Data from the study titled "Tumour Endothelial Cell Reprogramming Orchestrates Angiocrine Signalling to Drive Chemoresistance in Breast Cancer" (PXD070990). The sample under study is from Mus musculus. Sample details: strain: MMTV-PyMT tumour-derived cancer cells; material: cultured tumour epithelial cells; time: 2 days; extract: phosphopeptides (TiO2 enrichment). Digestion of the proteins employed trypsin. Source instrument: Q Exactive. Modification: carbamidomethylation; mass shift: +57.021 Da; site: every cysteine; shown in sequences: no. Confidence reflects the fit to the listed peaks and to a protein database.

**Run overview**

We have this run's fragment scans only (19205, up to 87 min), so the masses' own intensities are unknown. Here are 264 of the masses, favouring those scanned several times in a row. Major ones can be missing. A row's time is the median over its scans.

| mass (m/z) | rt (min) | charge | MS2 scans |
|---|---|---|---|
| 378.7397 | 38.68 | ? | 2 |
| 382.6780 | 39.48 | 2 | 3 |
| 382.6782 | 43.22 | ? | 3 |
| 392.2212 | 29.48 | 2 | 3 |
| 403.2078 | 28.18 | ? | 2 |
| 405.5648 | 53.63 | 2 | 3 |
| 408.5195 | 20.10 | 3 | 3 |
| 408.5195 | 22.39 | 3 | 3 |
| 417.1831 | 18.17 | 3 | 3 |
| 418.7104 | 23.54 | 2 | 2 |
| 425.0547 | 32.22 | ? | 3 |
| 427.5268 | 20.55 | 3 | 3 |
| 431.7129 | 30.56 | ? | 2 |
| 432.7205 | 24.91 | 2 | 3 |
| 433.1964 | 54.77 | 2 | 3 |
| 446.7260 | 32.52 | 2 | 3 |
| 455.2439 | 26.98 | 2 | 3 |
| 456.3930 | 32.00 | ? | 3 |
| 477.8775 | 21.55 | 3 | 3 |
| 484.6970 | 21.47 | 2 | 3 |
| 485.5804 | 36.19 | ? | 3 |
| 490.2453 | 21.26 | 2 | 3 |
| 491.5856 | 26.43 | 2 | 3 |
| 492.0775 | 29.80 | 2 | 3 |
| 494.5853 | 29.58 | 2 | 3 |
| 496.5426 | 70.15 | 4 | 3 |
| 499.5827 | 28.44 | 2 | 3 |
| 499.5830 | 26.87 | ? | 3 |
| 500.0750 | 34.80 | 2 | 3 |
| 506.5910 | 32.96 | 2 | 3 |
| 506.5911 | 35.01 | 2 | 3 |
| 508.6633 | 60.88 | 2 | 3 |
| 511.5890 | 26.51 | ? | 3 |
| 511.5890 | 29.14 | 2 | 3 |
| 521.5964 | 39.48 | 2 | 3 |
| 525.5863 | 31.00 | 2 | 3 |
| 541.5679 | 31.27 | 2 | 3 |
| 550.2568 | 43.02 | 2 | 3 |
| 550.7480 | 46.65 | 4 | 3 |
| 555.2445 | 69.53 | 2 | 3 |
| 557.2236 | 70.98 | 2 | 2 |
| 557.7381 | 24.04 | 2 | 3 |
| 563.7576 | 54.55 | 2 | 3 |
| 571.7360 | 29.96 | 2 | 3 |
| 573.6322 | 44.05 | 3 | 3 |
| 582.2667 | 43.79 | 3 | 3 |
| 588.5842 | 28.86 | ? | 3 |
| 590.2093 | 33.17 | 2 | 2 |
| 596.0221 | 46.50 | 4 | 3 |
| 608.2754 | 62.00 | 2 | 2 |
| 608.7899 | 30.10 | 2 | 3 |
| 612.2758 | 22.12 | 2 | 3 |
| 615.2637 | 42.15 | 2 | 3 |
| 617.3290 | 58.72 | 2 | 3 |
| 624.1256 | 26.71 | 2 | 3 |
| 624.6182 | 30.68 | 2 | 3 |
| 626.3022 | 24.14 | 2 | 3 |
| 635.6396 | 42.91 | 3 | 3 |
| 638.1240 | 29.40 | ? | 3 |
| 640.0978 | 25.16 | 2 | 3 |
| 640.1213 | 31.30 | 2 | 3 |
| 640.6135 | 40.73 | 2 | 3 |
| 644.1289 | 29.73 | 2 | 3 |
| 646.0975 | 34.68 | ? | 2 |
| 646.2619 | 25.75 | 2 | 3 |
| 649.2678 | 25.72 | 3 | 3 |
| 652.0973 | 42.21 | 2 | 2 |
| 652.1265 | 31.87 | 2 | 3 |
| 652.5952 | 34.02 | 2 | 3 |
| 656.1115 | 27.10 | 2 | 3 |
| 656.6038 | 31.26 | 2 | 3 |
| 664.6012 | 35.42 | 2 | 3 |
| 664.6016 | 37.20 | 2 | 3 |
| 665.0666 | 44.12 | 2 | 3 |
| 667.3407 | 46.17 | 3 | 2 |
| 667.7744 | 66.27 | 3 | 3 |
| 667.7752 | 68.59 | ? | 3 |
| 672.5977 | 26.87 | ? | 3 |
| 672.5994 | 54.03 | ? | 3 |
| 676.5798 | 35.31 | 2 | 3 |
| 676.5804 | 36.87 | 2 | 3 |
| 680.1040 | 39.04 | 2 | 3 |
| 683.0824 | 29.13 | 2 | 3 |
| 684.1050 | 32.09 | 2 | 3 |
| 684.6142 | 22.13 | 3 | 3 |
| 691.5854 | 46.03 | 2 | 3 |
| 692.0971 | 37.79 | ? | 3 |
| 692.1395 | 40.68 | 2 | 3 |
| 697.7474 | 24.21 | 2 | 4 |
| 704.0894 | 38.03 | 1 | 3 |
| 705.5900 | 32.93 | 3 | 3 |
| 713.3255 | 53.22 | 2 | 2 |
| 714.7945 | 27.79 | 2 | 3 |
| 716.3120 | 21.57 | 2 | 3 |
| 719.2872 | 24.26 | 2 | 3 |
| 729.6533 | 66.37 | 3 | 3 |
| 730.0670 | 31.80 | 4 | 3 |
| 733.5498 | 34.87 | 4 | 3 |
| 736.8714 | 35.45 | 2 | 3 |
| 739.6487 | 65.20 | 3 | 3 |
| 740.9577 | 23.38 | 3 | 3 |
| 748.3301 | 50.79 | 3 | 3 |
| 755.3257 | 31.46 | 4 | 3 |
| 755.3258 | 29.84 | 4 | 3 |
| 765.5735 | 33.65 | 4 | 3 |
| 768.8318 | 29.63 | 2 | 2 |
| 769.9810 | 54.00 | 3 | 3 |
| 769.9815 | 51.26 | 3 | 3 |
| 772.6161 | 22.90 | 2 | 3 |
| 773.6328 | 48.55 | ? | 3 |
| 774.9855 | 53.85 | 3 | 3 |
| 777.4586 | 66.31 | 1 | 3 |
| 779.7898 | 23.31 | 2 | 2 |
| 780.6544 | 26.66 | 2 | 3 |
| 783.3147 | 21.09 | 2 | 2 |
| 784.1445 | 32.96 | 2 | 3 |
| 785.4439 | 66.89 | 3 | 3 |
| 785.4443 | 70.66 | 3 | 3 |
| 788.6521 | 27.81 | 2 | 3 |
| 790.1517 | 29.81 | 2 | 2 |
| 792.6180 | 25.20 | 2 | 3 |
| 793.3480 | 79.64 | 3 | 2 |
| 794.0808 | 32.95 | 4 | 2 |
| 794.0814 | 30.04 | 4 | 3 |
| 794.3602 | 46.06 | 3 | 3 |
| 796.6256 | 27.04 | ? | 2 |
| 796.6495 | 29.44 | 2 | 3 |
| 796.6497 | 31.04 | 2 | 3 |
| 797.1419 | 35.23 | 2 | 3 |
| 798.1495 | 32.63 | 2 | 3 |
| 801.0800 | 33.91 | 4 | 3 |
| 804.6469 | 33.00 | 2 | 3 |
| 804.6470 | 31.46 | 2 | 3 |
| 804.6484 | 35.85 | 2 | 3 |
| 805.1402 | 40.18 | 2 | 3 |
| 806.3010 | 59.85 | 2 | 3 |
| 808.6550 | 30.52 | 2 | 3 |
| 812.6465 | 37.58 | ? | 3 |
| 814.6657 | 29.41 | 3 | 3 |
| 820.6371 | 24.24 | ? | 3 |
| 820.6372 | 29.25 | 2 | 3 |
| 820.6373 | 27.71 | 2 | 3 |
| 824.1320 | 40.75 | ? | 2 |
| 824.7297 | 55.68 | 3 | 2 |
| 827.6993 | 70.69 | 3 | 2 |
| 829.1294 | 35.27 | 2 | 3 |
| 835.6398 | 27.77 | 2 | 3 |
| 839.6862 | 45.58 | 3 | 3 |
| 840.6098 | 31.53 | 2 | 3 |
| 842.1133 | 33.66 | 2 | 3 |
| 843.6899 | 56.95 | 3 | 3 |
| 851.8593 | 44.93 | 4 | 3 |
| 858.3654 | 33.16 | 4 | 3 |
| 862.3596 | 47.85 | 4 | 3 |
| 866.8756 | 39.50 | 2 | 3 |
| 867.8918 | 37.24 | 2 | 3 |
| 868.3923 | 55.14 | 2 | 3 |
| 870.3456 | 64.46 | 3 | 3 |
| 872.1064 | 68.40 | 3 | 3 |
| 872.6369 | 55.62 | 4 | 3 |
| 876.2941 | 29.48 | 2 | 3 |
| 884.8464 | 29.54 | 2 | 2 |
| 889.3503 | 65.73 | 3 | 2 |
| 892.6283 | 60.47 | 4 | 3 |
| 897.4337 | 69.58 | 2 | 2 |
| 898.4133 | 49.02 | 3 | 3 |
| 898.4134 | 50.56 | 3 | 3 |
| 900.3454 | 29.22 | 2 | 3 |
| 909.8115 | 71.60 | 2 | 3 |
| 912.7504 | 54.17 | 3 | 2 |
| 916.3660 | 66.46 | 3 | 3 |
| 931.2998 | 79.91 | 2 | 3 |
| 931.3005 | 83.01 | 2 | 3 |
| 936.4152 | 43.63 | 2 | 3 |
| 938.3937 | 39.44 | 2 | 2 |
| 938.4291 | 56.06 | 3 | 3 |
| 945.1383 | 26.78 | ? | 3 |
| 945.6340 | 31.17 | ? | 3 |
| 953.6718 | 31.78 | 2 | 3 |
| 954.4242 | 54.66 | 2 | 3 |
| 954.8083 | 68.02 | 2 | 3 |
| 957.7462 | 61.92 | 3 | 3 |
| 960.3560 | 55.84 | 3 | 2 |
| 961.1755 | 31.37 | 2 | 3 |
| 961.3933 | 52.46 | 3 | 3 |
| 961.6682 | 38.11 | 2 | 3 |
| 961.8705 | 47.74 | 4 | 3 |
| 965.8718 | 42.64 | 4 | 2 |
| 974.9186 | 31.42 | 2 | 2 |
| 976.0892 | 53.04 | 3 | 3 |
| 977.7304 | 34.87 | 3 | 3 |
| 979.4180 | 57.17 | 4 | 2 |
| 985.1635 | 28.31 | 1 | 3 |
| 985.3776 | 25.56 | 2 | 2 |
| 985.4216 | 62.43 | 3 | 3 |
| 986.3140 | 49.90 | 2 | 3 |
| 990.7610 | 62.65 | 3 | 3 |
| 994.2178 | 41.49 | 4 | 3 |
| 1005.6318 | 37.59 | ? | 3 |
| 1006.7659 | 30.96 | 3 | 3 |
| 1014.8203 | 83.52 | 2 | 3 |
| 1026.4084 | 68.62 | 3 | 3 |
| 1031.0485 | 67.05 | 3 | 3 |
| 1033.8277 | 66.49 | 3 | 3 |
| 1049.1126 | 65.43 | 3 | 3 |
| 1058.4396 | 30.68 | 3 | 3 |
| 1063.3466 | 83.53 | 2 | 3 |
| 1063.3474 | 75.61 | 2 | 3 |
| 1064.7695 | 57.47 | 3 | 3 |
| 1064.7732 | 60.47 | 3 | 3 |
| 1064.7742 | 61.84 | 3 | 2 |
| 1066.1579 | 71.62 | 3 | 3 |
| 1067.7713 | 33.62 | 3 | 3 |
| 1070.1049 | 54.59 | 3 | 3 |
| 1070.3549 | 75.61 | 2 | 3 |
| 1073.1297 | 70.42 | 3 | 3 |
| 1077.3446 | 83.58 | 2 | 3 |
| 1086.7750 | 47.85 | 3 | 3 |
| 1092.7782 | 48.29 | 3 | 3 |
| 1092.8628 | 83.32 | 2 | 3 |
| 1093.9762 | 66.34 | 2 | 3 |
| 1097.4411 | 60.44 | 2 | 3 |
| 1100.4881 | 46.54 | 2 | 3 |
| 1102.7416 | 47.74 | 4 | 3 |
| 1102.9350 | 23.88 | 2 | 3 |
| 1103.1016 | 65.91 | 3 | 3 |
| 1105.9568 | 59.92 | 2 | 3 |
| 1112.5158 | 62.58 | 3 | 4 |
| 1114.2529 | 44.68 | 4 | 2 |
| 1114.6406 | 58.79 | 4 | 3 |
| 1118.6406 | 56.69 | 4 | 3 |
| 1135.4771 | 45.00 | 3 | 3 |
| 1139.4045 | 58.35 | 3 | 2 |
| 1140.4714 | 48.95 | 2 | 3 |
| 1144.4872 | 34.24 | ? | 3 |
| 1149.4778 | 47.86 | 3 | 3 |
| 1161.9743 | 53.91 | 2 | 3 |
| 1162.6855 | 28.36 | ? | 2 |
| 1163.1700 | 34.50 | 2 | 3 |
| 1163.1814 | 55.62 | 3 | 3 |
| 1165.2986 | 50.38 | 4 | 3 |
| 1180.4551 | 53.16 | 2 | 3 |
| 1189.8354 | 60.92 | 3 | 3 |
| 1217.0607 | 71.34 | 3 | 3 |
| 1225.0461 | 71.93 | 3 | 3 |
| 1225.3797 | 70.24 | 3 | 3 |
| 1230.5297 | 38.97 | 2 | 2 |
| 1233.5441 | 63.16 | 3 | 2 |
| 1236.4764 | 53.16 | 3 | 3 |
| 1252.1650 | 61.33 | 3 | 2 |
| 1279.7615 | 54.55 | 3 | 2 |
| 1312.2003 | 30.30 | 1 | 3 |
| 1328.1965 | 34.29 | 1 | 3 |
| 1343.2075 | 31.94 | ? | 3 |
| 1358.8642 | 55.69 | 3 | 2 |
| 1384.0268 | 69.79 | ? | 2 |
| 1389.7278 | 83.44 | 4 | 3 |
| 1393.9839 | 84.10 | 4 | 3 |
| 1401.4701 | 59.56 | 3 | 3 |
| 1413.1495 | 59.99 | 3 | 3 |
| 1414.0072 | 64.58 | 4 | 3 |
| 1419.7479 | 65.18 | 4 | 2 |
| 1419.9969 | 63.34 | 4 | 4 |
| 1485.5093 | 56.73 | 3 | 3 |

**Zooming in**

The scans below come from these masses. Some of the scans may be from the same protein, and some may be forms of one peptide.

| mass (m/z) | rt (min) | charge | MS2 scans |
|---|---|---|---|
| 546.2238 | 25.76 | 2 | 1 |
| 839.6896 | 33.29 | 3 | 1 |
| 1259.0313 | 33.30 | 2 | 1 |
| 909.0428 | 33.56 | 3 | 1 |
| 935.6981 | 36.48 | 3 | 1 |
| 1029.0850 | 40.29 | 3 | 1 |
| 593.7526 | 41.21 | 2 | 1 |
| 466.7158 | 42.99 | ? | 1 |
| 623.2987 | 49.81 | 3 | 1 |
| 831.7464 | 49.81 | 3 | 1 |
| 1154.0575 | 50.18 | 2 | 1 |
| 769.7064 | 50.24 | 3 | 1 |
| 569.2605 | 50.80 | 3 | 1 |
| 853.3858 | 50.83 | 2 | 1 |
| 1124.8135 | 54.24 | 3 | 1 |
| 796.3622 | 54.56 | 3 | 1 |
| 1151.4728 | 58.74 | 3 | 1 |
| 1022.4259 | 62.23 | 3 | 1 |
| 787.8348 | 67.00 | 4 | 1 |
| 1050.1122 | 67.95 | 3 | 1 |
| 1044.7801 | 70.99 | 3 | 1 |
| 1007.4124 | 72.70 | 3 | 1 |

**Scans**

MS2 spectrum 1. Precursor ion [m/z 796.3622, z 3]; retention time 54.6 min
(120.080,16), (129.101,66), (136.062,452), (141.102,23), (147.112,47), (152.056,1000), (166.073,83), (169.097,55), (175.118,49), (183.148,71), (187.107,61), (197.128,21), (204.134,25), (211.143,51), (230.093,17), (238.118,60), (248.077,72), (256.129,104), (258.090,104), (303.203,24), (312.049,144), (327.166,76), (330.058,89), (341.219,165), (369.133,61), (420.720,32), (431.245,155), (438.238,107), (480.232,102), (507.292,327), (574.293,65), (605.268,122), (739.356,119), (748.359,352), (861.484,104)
Annotation: 129.101: y1-H2O+, 147.112: y1+, 169.097: b2-H2O+, 183.148: internal-PI-CO, 187.107: b2+, 197.128: internal-VP, 211.143: internal-PI, 230.093: internal-PC-CO, 256.129: b3-H3PO4+, 258.090: internal-PC, 327.166: b4-H3PO4+, 341.219: y3+, 431.245: y9-H3PO4++, 480.232: y9++, 507.292: y5-H3PO4+, 605.268: y5+, 739.356: y15-H2O++, 748.359: y15++, 861.484: y9-H3PO4+
Peptide call: VSS[+79.9663]APIPCPSPSPAPSAVPS[+79.9663]PPK
Probability correct: 0.30
Lower-ranked matches: VSSAPIPCPS[+79.9663]PSPAPSAVPS[+79.9663]PPK (0.25); VSSAPIPCPSPS[+79.9663]PAPSAVPS[+79.9663]PPK (0.25); VS[+79.9663]SAPIPCPSPSPAPSAVPS[+79.9663]PPK (0.05)
Localization is not certain.

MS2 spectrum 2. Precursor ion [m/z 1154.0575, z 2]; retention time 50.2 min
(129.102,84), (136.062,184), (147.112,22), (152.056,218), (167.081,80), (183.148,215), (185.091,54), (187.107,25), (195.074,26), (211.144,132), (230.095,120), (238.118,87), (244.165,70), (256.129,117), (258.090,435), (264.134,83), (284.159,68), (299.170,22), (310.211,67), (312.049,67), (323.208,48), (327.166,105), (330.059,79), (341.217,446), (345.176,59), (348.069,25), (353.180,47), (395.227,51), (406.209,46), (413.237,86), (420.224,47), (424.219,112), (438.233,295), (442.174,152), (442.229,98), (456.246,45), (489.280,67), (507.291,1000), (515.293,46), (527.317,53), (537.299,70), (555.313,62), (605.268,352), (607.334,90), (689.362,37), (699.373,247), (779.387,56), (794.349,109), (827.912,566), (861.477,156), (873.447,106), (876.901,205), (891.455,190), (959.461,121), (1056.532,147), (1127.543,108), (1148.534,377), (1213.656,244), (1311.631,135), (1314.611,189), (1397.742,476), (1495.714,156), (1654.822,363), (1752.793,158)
Annotation: 129.102: y1-H2O+, 147.112: y1+, 167.081: internal-PS-H2O, 183.148: internal-PI-CO, 185.091: internal-PS, 187.107: b2+, 211.144: internal-PI, 230.095: internal-PC-CO, 244.165: y2+, 256.129: b3-H2O+, 258.090: internal-PC, 323.208: y3-H2O+, 327.166: b4-H2O+, 341.217: y3+, 345.176: b4+, 353.180: internal-PSPA, 424.219: b5-H2O+, 442.174: internal-PCPS, 442.229: b5+, 507.291: y5-H3PO4+, 515.293: y11-H3PO4++, 527.317: a6+, 537.299: b6-H2O+, 555.313: b6+, 605.268: y5+, 607.334: y13-H3PO4++, 699.373: y15-H3PO4++, 779.387: y16-H3PO4++, 827.912: y17-H3PO4++, 861.477: y9-H3PO4+, 876.901: y17++, 959.461: y9+, 1127.543: y11+, 1213.656: y13-H3PO4+, 1311.631: y13+, 1397.742: y15-H3PO4+, 1495.714: y15+, 1654.822: y17-H3PO4+, 1752.793: y17+
Peptide call: VSSAPIPCPSPSPAPSAVPS[+79.9663]PPK
Probability correct: 0.99
Lower-ranked matches: none in contention

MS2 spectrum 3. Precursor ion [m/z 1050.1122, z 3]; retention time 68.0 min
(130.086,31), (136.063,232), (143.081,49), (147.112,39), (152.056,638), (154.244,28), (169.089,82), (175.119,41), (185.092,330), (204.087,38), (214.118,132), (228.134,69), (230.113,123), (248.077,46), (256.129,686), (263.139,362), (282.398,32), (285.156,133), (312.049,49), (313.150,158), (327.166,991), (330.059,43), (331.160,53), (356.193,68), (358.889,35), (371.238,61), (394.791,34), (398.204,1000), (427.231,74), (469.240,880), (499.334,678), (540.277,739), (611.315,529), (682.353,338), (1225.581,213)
Annotation: 130.086: y1-NH3+, 143.081: internal-AA, 147.112: y1+, 185.092: b2+, 214.118: internal-AAA, 228.134: a3+, 256.129: b3+, 285.156: internal-AAAA, 327.166: b4+, 398.204: b5+, 469.240: b6+, 499.334: y4+, 540.277: b7+, 611.315: b8+, 682.353: b9+, 1225.581: y10+
Peptide call: [+42.0106]-AAAAAAAAAAAAGDSDS[+79.9663]WDADTFSM[+15.9949]EDPVRK
Probability correct: 0.45
Lower-ranked matches: [+42.0106]-AAAAAAAAAAAAGDS[+79.9663]DSWDADTFSM[+15.9949]EDPVRK (0.40)
Localization is not certain.

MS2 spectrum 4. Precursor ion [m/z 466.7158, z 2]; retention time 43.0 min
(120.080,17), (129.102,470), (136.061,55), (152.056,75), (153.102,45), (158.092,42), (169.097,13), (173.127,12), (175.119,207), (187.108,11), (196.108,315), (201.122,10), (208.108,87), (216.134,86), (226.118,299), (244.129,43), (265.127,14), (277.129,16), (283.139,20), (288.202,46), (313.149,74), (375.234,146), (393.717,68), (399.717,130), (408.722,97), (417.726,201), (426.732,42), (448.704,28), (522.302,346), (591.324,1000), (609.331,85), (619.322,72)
Annotation: 120.080: immonium F, 158.092: y1-NH3+, 175.119: y1+, 216.134: a2+, 226.118: b2-H2O+, 244.129: b2+, 288.202: y2+, 313.149: b3-H3PO4+, 417.726: p-H3PO4++, 522.302: y4+, 591.324: y5-H3PO4+
Peptide call: KDS[+79.9663]SFIR
Probability correct: 0.80
Lower-ranked matches: none in contention

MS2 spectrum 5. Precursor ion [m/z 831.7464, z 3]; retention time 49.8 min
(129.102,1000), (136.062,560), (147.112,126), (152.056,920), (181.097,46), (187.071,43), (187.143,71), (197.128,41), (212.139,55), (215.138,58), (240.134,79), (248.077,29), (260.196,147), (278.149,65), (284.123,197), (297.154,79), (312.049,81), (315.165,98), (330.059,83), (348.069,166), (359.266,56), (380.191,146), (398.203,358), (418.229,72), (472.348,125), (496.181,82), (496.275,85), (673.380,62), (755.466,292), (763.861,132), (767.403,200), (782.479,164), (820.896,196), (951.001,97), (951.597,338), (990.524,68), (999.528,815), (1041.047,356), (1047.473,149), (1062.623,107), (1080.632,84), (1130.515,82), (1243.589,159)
Annotation: 129.102: y1-H2O+, 147.112: y1+, 187.071: b2+, 197.128: internal-PV, 260.196: y2+, 284.123: internal-PAD, 297.154: b3-H2O+, 315.165: b3+, 359.266: y3+, 380.191: internal-ELH, 398.203: b4-H3PO4+, 472.348: y4+, 496.181: b4+, 496.275: internal-PADLV, 673.380: y12++, 755.466: y7+, 820.896: b15-H3PO4++, 951.001: y17++, 951.597: y9+, 990.524: y18-H2O++, 999.528: y18++, 1041.047: y19-H3PO4++, 1062.623: y10-H2O+, 1080.632: y10+
Peptide call: GEKT[+79.9663]PPDTELHQEPVPADLVLK
Probability correct: 0.99
Lower-ranked matches: none in contention

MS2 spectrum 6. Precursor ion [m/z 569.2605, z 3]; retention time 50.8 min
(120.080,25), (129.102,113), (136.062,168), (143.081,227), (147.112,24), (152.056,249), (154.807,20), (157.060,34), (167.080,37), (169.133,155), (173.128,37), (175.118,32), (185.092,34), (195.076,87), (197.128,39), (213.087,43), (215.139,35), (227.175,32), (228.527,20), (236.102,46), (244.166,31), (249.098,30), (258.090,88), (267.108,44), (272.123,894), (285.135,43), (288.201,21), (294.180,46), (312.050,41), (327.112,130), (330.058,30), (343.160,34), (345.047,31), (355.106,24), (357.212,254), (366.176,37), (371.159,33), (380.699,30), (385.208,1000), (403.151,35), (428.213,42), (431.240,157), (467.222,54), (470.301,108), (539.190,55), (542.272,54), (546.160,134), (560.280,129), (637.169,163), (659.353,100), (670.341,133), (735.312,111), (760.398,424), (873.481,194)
Annotation: 120.080: immonium F, 129.102: y1-H2O+, 147.112: y1+, 185.092: a2+, 195.076: b2-H2O+, 213.087: b2+, 294.180: y2+, 366.176: internal-VEH, 380.699: y6++, 431.240: y3+, 467.222: internal-TVEH, 539.190: b5-H3PO4+, 542.272: y4-H2O+, 560.280: y4+, 637.169: b5+, 659.353: y5+, 735.312: b7-H3PO4+, 760.398: y6+, 873.481: y7+
Peptide call: DPS[+79.9663]PCPVITVEHFK
Probability correct: 0.99
Lower-ranked matches: none in contention

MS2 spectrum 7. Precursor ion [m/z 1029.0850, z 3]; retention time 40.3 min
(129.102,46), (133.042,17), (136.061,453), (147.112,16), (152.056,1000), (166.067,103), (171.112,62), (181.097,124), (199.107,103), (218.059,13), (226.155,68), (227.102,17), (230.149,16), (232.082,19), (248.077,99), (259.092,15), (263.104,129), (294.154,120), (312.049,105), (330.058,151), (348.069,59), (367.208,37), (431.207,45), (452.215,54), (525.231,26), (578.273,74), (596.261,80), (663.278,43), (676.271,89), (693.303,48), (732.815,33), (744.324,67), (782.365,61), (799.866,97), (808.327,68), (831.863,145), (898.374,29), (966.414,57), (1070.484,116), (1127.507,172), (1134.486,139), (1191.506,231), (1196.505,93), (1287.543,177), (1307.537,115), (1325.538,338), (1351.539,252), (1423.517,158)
Annotation: 129.102: y1-H2O+, 133.042: immonium C(cam), 147.112: y1+, 226.155: b2+, 230.149: y2-CH4SO+, 367.208: y3-CH4SO+, 431.207: y3+, 452.215: b4-NH3+, 525.231: internal-PENPS, 578.273: y4+, 596.261: y10++, 663.278: b12-H3PO4++, 676.271: y11++, 693.303: y5+, 732.815: y12++, 744.324: y6-CH4SO+, 782.365: b7+, 799.866: y14-CH4SO++, 808.327: y6+, 831.863: y14++, 966.414: b9-H3PO4+, 1070.484: y9-CH4SO+, 1127.507: y10-CH4SO+, 1134.486: y9+, 1191.506: y10+, 1196.505: b11-H3PO4+, 1287.543: y11-CH4SO+, 1325.538: b12-H3PO4+, 1351.539: y11+, 1423.517: b12+
Peptide call: KPENPSES[+79.9663]DTEEPTICGPTQDDFHM[+15.9949]K
Probability correct: 0.80
Lower-ranked matches: KPENPSESDT[+79.9663]EEPTICGPTQDDFHM[+15.9949]K (0.10); KPENPS[+79.9663]ESDTEEPTICGPTQDDFHM[+15.9949]K (0.05)
Localization is not certain.

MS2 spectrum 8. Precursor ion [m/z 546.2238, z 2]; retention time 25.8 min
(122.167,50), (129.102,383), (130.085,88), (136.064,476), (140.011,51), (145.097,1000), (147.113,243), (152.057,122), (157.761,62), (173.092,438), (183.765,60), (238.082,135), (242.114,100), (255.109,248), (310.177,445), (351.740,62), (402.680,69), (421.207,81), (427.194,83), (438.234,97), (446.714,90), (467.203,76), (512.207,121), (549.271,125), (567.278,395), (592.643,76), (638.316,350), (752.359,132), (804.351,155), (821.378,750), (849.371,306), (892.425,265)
Annotation: 129.102: y1-H2O+, 130.085: y1-NH3+, 145.097: a2+, 147.113: y1+, 173.092: b2+, 242.114: b3-H3PO4+, 310.177: y2+, 421.207: y3-NH3+, 427.194: b5-H3PO4+, 438.234: y3+, 446.714: y8-H3PO4++, 549.271: y4-H2O+, 567.278: y4+, 638.316: y5+, 752.359: y6+, 821.378: y7-H3PO4+, 892.425: y8-H3PO4+
Peptide call: TAS[+79.9663]NAEQYK
Probability correct: 0.99
Lower-ranked matches: none in contention

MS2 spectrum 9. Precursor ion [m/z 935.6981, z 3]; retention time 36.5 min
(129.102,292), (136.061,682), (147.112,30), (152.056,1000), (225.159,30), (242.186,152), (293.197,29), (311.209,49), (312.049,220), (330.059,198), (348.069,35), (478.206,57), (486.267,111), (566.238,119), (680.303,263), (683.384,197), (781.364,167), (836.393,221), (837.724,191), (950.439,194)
Annotation: 129.102: y1-H2O+, 147.112: y1+, 225.159: b2-NH3+, 242.186: b2+, 311.209: b3-H3PO4+, 478.206: y4+, 680.303: y6+, 683.384: b6-H3PO4+, 781.364: b6+, 836.393: y8+, 950.439: y9+
Peptide call: KLS[+79.9663]SERPS[+79.9663]S[+79.9663]DGEGGVENGVTTCNGK
Probability correct: 0.55
Lower-ranked matches: KLSS[+79.9663]ERPS[+79.9663]S[+79.9663]DGEGGVENGVTTCNGK (0.25)
Localization is not certain.

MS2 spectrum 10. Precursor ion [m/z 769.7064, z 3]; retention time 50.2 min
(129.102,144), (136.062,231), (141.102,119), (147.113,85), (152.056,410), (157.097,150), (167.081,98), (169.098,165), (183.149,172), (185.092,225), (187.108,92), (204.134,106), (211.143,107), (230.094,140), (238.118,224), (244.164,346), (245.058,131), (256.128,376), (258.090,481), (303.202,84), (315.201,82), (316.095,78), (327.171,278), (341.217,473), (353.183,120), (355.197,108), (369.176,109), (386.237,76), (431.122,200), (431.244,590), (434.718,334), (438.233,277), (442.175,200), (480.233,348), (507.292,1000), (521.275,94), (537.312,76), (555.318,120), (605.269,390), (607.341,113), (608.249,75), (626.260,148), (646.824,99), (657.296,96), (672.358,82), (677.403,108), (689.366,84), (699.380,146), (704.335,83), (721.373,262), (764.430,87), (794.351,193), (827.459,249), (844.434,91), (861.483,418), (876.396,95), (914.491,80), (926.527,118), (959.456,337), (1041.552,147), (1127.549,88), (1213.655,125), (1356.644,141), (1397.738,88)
Same neutral mass as scan 2, in a different charge state and at about the same time. Shared peaks include that scan's b2+, b6+, y1+, y2+, y3+, y5+, y9+ and y11+.
Annotation: 129.102: y1-H2O+, 147.113: y1+, 157.097: internal-PS-CO, 167.081: internal-PS-H2O, 169.098: b2-H2O+, 183.149: internal-PI-CO, 185.092: internal-PS, 187.108: b2+, 211.143: internal-PI, 230.094: internal-PC-CO, 244.164: y2+, 256.128: b3-H2O+, 258.090: internal-PC, 341.217: y3+, 353.183: internal-PSPA, 355.197: internal-PSAV, 369.176: internal-PSPS, 431.244: y9-H3PO4++, 442.175: internal-PCPS, 480.233: y9++, 507.292: y5-H3PO4+, 555.318: b6+, 605.269: y5+, 626.260: internal-PCPSPS, 677.403: y7-H3PO4+, 699.380: y15-H3PO4++, 704.335: y6+, 764.430: y8-H3PO4+, 861.483: y9-H3PO4+, 959.456: y9+, 1127.549: y11+, 1213.655: y13-H3PO4+, 1397.738: y15-H3PO4+
Peptide call: VSSAPIPCPSPSPAPSAVPS[+79.9663]PPK
Probability correct: 0.99
Lower-ranked matches: none in contention

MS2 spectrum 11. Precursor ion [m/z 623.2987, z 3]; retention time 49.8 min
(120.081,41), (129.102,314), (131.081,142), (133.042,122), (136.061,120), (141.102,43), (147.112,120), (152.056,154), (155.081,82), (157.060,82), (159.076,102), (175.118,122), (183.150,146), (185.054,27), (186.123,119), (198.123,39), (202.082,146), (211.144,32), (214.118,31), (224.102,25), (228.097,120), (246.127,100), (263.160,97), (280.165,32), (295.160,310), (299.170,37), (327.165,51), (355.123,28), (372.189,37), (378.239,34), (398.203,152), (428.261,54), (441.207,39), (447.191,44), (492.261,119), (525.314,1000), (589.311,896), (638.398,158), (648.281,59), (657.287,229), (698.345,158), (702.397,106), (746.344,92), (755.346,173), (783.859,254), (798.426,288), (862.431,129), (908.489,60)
Annotation: 131.081: a2+, 133.042: immonium C(cam), 159.076: b2+, 175.118: y1+, 228.097: b3-H3PO4+, 263.160: y5-CH4SO++, 295.160: y5++, 327.165: b4-H3PO4+, 372.189: internal-NKE, 398.203: b8-H3PO4++, 428.261: y4-CH4SO+, 441.207: b5-H3PO4+, 447.191: b8++, 492.261: y4+, 525.314: y5-CH4SO+, 589.311: y5+, 638.398: y6-CH4SO+, 698.345: b7-H3PO4+, 702.397: y6+, 798.426: y7-CH4SO+, 862.431: y7+, 908.489: b9-H3PO4+
Peptide call: SAS[+79.9663]VNKEPICLPGIM[+15.9949]R
Probability correct: 0.90
Lower-ranked matches: S[+79.9663]ASVNKEPICLPGIM[+15.9949]R (0.05)
Localization is not certain.

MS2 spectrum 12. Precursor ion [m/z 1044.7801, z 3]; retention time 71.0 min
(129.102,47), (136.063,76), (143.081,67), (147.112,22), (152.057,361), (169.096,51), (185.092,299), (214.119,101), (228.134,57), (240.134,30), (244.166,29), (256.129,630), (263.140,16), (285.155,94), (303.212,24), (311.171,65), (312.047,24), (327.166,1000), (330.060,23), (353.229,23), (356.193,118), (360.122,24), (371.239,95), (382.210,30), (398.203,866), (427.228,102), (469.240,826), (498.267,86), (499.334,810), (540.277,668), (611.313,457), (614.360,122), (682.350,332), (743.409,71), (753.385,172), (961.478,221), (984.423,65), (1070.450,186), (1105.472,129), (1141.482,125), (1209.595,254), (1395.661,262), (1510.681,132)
Annotation: 129.102: y1-H2O+, 143.081: internal-AA, 147.112: y1+, 185.092: b2+, 214.119: internal-AAA, 228.134: a3+, 256.129: b3+, 285.155: internal-AAAA, 303.212: y2+, 327.166: b4+, 353.229: internal-PVR, 398.203: b5+, 469.240: b6+, 499.334: y4+, 540.277: b7+, 611.313: b8+, 614.360: y5+, 682.350: b9+, 743.409: y6+, 753.385: b10+, 961.478: y8+, 984.423: y17-H3PO4++, 1070.450: y19-H3PO4++, 1141.482: y21-H3PO4++, 1209.595: y10+, 1395.661: y12+, 1510.681: y13+
Peptide call: [+42.0106]-AAAAAAAAAAAAGDS[+79.9663]DSWDADTFSMEDPVRK
Probability correct: 0.60
Lower-ranked matches: [+42.0106]-AAAAAAAAAAAAGDSDS[+79.9663]WDADTFSMEDPVRK (0.40)
Localization is not certain.

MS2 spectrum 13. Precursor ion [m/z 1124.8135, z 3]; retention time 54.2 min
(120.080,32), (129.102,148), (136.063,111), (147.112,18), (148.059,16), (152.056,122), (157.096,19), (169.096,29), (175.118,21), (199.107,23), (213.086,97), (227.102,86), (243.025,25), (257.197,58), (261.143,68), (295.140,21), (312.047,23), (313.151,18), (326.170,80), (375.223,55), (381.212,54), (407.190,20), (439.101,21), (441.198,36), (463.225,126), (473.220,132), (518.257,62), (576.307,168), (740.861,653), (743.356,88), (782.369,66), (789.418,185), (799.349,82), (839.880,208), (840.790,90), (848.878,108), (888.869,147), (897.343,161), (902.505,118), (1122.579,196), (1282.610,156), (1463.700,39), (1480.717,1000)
Annotation: 129.102: b2++, 175.118: y1+, 199.107: internal-PT, 257.197: b2+, 441.198: internal-EDVP, 463.225: y4+, 576.307: y5+, 740.861: y13++, 789.418: y7+, 902.505: y8+, 1122.579: y10+, 1282.610: y11+, 1463.700: y13-NH3+, 1480.717: y13+
Peptide call: KKPS[+79.9663]TDEQTSS[+79.9663]AEEDVPTCGYLNVLSNSR
Probability correct: 0.20
Lower-ranked matches: KKPS[+79.9663]TDEQTS[+79.9663]SAEEDVPTCGYLNVLSNSR (0.20); KKPSTDEQTS[+79.9663]S[+79.9663]AEEDVPTCGYLNVLSNSR (0.10); KKPS[+79.9663]TDEQT[+79.9663]SSAEEDVPTCGYLNVLSNSR (0.05)
Localization is not certain.

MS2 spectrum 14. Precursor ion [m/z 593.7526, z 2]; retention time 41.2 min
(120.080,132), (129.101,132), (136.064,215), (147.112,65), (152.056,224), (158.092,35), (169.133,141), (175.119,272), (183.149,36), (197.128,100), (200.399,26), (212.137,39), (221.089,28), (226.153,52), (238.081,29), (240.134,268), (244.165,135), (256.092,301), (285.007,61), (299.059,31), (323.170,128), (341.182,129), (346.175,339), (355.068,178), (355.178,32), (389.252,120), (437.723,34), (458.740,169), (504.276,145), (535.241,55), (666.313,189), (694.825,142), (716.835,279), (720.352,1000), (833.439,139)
Annotation: 158.092: y1-NH3+, 175.119: y1+, 256.092: b3-H3PO4+, 389.252: y3+, 458.740: y8-H3PO4++, 504.276: y4+, 720.352: y6+, 833.439: y7+
Peptide call: DGT[+79.9663]ISEDTIR
Probability correct: 0.99
Lower-ranked matches: none in contention

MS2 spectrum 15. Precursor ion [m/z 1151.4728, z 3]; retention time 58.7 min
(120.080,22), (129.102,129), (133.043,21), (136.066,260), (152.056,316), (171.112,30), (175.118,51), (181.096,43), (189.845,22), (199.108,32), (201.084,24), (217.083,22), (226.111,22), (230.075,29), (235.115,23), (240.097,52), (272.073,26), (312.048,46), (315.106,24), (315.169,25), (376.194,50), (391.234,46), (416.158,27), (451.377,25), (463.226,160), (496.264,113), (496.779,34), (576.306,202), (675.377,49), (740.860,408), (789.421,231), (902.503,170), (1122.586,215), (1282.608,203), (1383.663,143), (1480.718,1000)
Annotation: 129.102: b2++, 133.043: immonium C(cam), 171.112: internal-PT-CO, 175.118: y1+, 181.096: internal-PT-H2O, 199.108: internal-PT, 201.084: internal-AE, 217.083: internal-TD, 376.194: y3+, 416.158: internal-PTCG, 463.226: y4+, 576.306: y5+, 675.377: y6+, 740.860: y13++, 789.421: y7+, 902.503: y8+, 1122.586: y10+, 1282.608: y11+, 1383.663: y12+, 1480.718: y13+
Peptide call: KKPS[+79.9663]TDEQTS[+79.9663]S[+79.9663]AEEDVPTCGYLNVLSNSR
Probability correct: 0.20
Lower-ranked matches: KKPST[+79.9663]DEQTS[+79.9663]S[+79.9663]AEEDVPTCGYLNVLSNSR (0.10); KKPS[+79.9663]T[+79.9663]DEQTSS[+79.9663]AEEDVPTCGYLNVLSNSR (0.10); KKPS[+79.9663]TDEQT[+79.9663]SS[+79.9663]AEEDVPTCGYLNVLSNSR (0.10)
Localization is not certain.

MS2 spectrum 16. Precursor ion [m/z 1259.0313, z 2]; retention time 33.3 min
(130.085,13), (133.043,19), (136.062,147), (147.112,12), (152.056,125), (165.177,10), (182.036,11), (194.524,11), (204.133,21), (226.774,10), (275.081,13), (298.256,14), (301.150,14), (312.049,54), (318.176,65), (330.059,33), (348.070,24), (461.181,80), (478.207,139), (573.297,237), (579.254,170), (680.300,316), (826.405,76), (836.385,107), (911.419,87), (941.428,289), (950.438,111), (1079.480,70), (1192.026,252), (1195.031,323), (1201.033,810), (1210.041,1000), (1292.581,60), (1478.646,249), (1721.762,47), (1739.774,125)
Annotation: 130.085: y1-NH3+, 133.043: immonium C(cam), 147.112: y1+, 204.133: y2+, 275.081: internal-CN, 301.150: y3-NH3+, 318.176: y3+, 461.181: y4-NH3+, 478.207: y4+, 573.297: b5+, 579.254: y5+, 680.300: y6+, 826.405: b8-H3PO4+, 836.385: y8+, 941.428: b9-H3PO4+, 950.438: y9+, 1079.480: y10+, 1210.041: p-H3PO4++, 1292.581: y13+, 1478.646: y15+, 1739.774: b18-H3PO4+
Peptide call: LSSERPS[+79.9663]SDGEGGVENGVTTCNGK
Probability correct: 0.50
Lower-ranked matches: LSSERPSS[+79.9663]DGEGGVENGVTTCNGK (0.40)
Localization is not certain.

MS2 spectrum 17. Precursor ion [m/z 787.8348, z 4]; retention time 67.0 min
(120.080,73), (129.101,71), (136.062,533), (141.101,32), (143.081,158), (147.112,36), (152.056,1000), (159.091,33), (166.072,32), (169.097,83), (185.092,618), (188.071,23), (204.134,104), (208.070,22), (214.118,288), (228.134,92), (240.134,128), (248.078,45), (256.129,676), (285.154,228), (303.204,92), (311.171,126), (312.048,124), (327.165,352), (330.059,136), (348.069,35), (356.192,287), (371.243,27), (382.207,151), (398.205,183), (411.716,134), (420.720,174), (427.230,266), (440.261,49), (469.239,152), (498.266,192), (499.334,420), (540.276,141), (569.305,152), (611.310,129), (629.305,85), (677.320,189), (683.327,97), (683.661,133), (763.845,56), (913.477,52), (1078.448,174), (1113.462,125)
Annotation: 120.080: immonium F, 129.101: y1-H2O+, 147.112: y1+, 159.091: immonium W, 185.092: b2+, 214.118: internal-AAA, 228.134: a3+, 256.129: b3+, 285.154: internal-AAAA, 327.165: b4+, 398.205: b5+, 469.239: b6+, 499.334: y4+, 540.276: b7+, 611.310: b8+, 763.845: y13++, 913.477: y8-CH4SO+, 1078.448: y19-H3PO4++
Peptide call: [+42.0106]-AAAAAAAAAAAAGDS[+79.9663]DSWDADTFSM[+15.9949]EDPVRK
Probability correct: 0.45
Lower-ranked matches: [+42.0106]-AAAAAAAAAAAAGDSDS[+79.9663]WDADTFSM[+15.9949]EDPVRK (0.40)
Localization is not certain.

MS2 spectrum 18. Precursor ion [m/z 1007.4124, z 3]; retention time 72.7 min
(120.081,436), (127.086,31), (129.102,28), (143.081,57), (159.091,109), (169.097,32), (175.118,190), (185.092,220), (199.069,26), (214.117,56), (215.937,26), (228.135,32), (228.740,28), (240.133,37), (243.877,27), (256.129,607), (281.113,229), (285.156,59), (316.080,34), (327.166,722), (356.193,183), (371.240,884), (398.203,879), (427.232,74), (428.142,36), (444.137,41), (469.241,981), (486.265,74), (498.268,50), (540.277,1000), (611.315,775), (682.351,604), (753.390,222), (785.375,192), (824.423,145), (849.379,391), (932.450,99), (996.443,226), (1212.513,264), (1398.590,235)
Annotation: 120.081: immonium F, 143.081: internal-AA, 159.091: immonium W, 175.118: y1+, 185.092: b2+, 214.117: internal-AAA, 228.135: a3+, 256.129: b3+, 285.156: internal-AAAA, 327.166: b4+, 371.240: y3+, 398.203: b5+, 469.241: b6+, 486.265: y4+, 540.277: b7+, 611.315: b8+, 682.351: b9+, 753.390: b10+, 785.375: y7-CH4SO+, 824.423: b11+, 849.379: y7+, 932.450: y8-CH4SO+, 996.443: y8+, 1212.513: y10+, 1398.590: y12+
Peptide call: [+42.0106]-AAAAAAAAAAAAGDS[+79.9663]DSWDADTFSM[+15.9949]EDPVR
Probability correct: 0.50
Lower-ranked matches: [+42.0106]-AAAAAAAAAAAAGDSDS[+79.9663]WDADTFSM[+15.9949]EDPVR (0.50)
Localization is not certain.

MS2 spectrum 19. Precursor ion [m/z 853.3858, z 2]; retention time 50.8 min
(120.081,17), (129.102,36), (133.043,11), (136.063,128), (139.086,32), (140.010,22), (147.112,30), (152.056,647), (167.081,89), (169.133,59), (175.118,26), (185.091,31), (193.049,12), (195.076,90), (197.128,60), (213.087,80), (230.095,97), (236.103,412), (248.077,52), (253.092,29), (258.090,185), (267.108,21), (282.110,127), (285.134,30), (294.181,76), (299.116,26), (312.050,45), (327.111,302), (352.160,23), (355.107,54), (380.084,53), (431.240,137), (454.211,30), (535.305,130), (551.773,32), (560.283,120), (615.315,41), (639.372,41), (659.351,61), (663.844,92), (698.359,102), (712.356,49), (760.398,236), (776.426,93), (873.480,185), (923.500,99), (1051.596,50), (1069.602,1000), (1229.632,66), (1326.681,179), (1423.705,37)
The same neutral mass as scan 6, at another charge and at about the same time. Shared peaks include scan 6's b2+, y1+, y2+, y3+, y4+, y5+, y6+ and y7+.
Annotation: 120.081: immonium F, 129.102: y1-H2O+, 133.043: immonium C(cam), 147.112: y1+, 169.133: internal-PV-CO, 185.091: a2+, 195.076: b2-H2O+, 197.128: internal-PV, 213.087: b2+, 230.095: internal-PC-CO, 258.090: internal-PC, 267.108: internal-EH, 282.110: b3-H3PO4+, 285.134: internal-HF, 294.181: y2+, 380.084: b3+, 431.240: y3+, 454.211: internal-PCPV, 535.305: y9++, 560.283: y4+, 615.315: y10++, 639.372: internal-PVITVE, 659.351: y5+, 663.844: y11++, 698.359: y12-H3PO4++, 760.398: y6+, 873.480: y7+, 1051.596: y9-H2O+, 1069.602: y9+, 1229.632: y10+, 1326.681: y11+
Peptide call: DPS[+79.9663]PCPVITVEHFK
Probability correct: 0.99
Lower-ranked matches: none in contention

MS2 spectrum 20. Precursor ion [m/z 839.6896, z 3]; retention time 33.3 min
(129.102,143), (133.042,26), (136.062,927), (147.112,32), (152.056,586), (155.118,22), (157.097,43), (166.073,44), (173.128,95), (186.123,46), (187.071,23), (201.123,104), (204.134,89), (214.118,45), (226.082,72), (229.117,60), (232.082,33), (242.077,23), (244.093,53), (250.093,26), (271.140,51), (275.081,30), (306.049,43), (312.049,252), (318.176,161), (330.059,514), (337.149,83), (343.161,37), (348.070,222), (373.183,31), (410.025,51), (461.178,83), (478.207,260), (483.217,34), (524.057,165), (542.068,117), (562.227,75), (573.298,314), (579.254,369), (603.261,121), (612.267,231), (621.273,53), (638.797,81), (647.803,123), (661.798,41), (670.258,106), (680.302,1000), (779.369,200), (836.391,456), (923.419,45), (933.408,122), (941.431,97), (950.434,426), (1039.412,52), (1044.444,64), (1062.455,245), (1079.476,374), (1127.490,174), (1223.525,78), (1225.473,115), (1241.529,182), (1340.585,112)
Annotation: 129.102: y1-H2O+, 133.042: immonium C(cam), 147.112: y1+, 157.097: internal-GV, 173.128: a2+, 186.123: y2-H2O+, 187.071: internal-GE, 201.123: b2+, 204.134: y2+, 214.118: internal-GGV, 226.082: internal-EN-H2O, 229.117: internal-VE, 244.093: internal-EN, 271.140: internal-NGV, 275.081: internal-CN, 318.176: y3+, 343.161: internal-VEN, 373.183: internal-SER, 461.178: y4-NH3+, 478.207: y4+, 562.227: y5-NH3+, 573.298: b5+, 579.254: y5+, 621.273: b13-H3PO4++, 670.258: b13++, 680.302: y6+, 779.369: y7+, 836.391: y8+, 933.408: y9-NH3+, 941.431: b9-H3PO4+, 950.434: y9+, 1039.412: b9+, 1062.455: y10-NH3+, 1079.476: y10+, 1127.490: b11-H3PO4+, 1225.473: b11+, 1241.529: b13-H3PO4+
Peptide call: LSSERPS[+79.9663]SDGEGGVENGVTTCNGK
Probability correct: 0.60
Lower-ranked matches: LSSERPSS[+79.9663]DGEGGVENGVTTCNGK (0.35)
Localization is not certain.

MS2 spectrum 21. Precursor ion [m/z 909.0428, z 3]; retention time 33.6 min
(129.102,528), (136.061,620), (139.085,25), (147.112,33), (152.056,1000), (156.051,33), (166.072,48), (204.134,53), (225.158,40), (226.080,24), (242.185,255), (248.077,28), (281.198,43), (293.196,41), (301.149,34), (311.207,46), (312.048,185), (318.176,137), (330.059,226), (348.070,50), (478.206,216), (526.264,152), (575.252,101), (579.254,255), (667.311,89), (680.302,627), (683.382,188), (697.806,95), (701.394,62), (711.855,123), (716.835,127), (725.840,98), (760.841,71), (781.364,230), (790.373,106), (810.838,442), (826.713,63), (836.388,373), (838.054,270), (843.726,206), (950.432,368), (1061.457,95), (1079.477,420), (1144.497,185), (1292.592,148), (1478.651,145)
Annotation: 129.102: y1-H2O+, 147.112: y1+, 204.134: y2+, 225.158: b2-NH3+, 242.185: b2+, 301.149: y3-NH3+, 311.207: b3-H3PO4+, 318.176: y3+, 478.206: y4+, 575.252: b10-H3PO4++, 579.254: y5+, 680.302: y6+, 683.382: b6-H3PO4+, 781.364: b6+, 836.388: y8+, 950.432: y9+, 1061.457: y10-H2O+, 1079.477: y10+, 1292.592: y13+, 1478.651: y15+
Peptide call: KLS[+79.9663]SERPS[+79.9663]SDGEGGVENGVTTCNGK
Probability correct: 0.35
Lower-ranked matches: KLS[+79.9663]SERPSS[+79.9663]DGEGGVENGVTTCNGK (0.25); KLSS[+79.9663]ERPS[+79.9663]SDGEGGVENGVTTCNGK (0.20); KLSS[+79.9663]ERPSS[+79.9663]DGEGGVENGVTTCNGK (0.10)
Localization is not certain.

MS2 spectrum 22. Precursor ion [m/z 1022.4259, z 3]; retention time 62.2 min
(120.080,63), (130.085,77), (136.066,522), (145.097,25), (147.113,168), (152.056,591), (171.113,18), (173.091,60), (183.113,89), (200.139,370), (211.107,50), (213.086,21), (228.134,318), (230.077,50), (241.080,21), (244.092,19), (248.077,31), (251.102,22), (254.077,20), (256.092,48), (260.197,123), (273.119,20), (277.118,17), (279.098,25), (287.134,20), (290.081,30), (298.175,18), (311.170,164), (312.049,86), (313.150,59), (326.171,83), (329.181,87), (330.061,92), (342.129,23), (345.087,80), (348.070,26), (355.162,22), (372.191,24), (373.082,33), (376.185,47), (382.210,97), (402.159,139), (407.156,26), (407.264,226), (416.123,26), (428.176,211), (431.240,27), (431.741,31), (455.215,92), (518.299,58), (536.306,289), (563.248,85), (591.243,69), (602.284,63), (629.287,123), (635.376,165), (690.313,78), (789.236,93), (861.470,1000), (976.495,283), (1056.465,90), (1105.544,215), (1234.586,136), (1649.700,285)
Annotation: 120.080: immonium F, 130.085: y1-NH3+, 145.097: internal-TA-CO, 147.113: y1+, 171.113: internal-VA, 173.091: internal-TA, 200.139: a2+, 211.107: b2-NH3+, 213.086: internal-DP, 228.134: b2+, 230.077: internal-ND, 244.092: internal-QD, 251.102: internal-DY-CO, 260.197: y2+, 277.118: internal-EF, 279.098: internal-DY, 287.134: internal-TAN, 290.081: internal-CE, 311.170: b3-H2O+, 313.150: internal-PSQ, 326.171: internal-PEV, 329.181: b3+, 342.129: internal-EDP, 376.185: internal-VEF, 382.210: b4-H2O+, 402.159: internal-TAND, 407.156: internal-QDY, 407.264: y3+, 428.176: internal-DPSQ, 431.240: y7++, 455.215: internal-PEVE, 518.299: y4-H2O+, 536.306: y4+, 591.243: internal-PSQDY, 602.284: internal-PEVEF, 629.287: b6+, 635.376: y5+, 690.313: internal-PSQDYV, 861.470: y7+, 976.495: y8+, 1056.465: b10+, 1105.544: y9+, 1234.586: y10+, 1649.700: y14-H3PO4+
Peptide call: NLTANDPSQDYVAS[+79.9663]DCEEDPEVEFLK
Probability correct: 0.95
Lower-ranked matches: none in contention

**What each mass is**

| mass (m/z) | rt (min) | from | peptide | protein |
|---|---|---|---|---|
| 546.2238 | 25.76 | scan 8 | TAS[+79.9663]NAEQYK | Afap1 |
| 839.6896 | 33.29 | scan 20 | LSSERPS[+79.9663]SDGEGGVENGVTTCNGK (site uncertain) | Afap1 |
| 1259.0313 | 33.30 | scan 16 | LSSERPS[+79.9663]SDGEGGVENGVTTCNGK (site uncertain) | Afap1 |
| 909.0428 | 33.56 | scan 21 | KLS[+79.9663]SERPS[+79.9663]SDGEGGVENGVTTCNGK (site uncertain) | Afap1 |
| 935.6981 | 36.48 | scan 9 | KLS[+79.9663]SERPS[+79.9663]S[+79.9663]DGEGGVENGVTTCNGK (uncertain) | Afap1, if the peptide is right |
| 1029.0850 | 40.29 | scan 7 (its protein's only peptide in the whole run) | KPENPSES[+79.9663]DTEEPTICGPTQDDFHM[+15.9949]K (site uncertain) | Saal1 (rests on one peptide) |
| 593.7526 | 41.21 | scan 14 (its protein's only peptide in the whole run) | DGT[+79.9663]ISEDTIR | Tsg101 (rests on one peptide) |
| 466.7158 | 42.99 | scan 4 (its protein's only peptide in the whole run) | KDS[+79.9663]SFIR (uncertain) | C6, if the peptide is right (rests on one peptide) |
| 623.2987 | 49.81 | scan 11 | SAS[+79.9663]VNKEPICLPGIM[+15.9949]R (site uncertain) | Lmo7 |
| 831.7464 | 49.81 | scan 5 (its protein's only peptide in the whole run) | GEKT[+79.9663]PPDTELHQEPVPADLVLK | Fyco1 (rests on one peptide) |
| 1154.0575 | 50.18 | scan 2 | VSSAPIPCPSPSPAPSAVPS[+79.9663]PPK | Bag3 |
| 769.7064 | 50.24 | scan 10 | VSSAPIPCPSPSPAPSAVPS[+79.9663]PPK | Bag3 |
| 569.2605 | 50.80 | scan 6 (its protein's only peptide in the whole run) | DPS[+79.9663]PCPVITVEHFK | Aak1 (rests on one peptide) |
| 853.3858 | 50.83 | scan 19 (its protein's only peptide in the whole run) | DPS[+79.9663]PCPVITVEHFK | Aak1 (rests on one peptide) |
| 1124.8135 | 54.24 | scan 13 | KKPS[+79.9663]TDEQTSS[+79.9663]AEEDVPTCGYLNVLSNSR (only a guess) | Afap1, if the peptide is right |
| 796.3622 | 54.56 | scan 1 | VSS[+79.9663]APIPCPSPSPAPSAVPS[+79.9663]PPK (site uncertain) | Bag3 |
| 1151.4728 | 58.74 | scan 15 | KKPS[+79.9663]TDEQTS[+79.9663]S[+79.9663]AEEDVPTCGYLNVLSNSR (only a guess) | Afap1, if the peptide is right |
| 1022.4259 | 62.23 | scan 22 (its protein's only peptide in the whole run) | NLTANDPSQDYVAS[+79.9663]DCEEDPEVEFLK | Cir1 (rests on one peptide) |
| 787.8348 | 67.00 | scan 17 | [+42.0106]-AAAAAAAAAAAAGDS[+79.9663]DSWDADTFSM[+15.9949]EDPVRK (site uncertain) | Eif3j2 |
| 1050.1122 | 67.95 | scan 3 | [+42.0106]-AAAAAAAAAAAAGDSDS[+79.9663]WDADTFSM[+15.9949]EDPVRK (site uncertain) | Eif3j2 |
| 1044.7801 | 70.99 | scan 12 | [+42.0106]-AAAAAAAAAAAAGDS[+79.9663]DSWDADTFSMEDPVRK (site uncertain) | Eif3j2 |
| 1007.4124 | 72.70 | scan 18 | [+42.0106]-AAAAAAAAAAAAGDS[+79.9663]DSWDADTFSM[+15.9949]EDPVR (site uncertain) | Eif3j2 |

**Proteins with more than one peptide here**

- Scans 3, 12, 17 and 18: 2 peptides of Eukaryotic translation initiation factor 3 subunit J-B (Eif3j2, Q66JS6). These scans cover residues 2-32 of its 263 residues.
- Scans 8, 16, 20 and 21: 3 peptides of Actin filament-associated protein 1 (Afap1, Q80YS6). These scans cover residues 276-300 and 547-555 of its 731 residues. Scans 9, 13 and 15 may belong here too.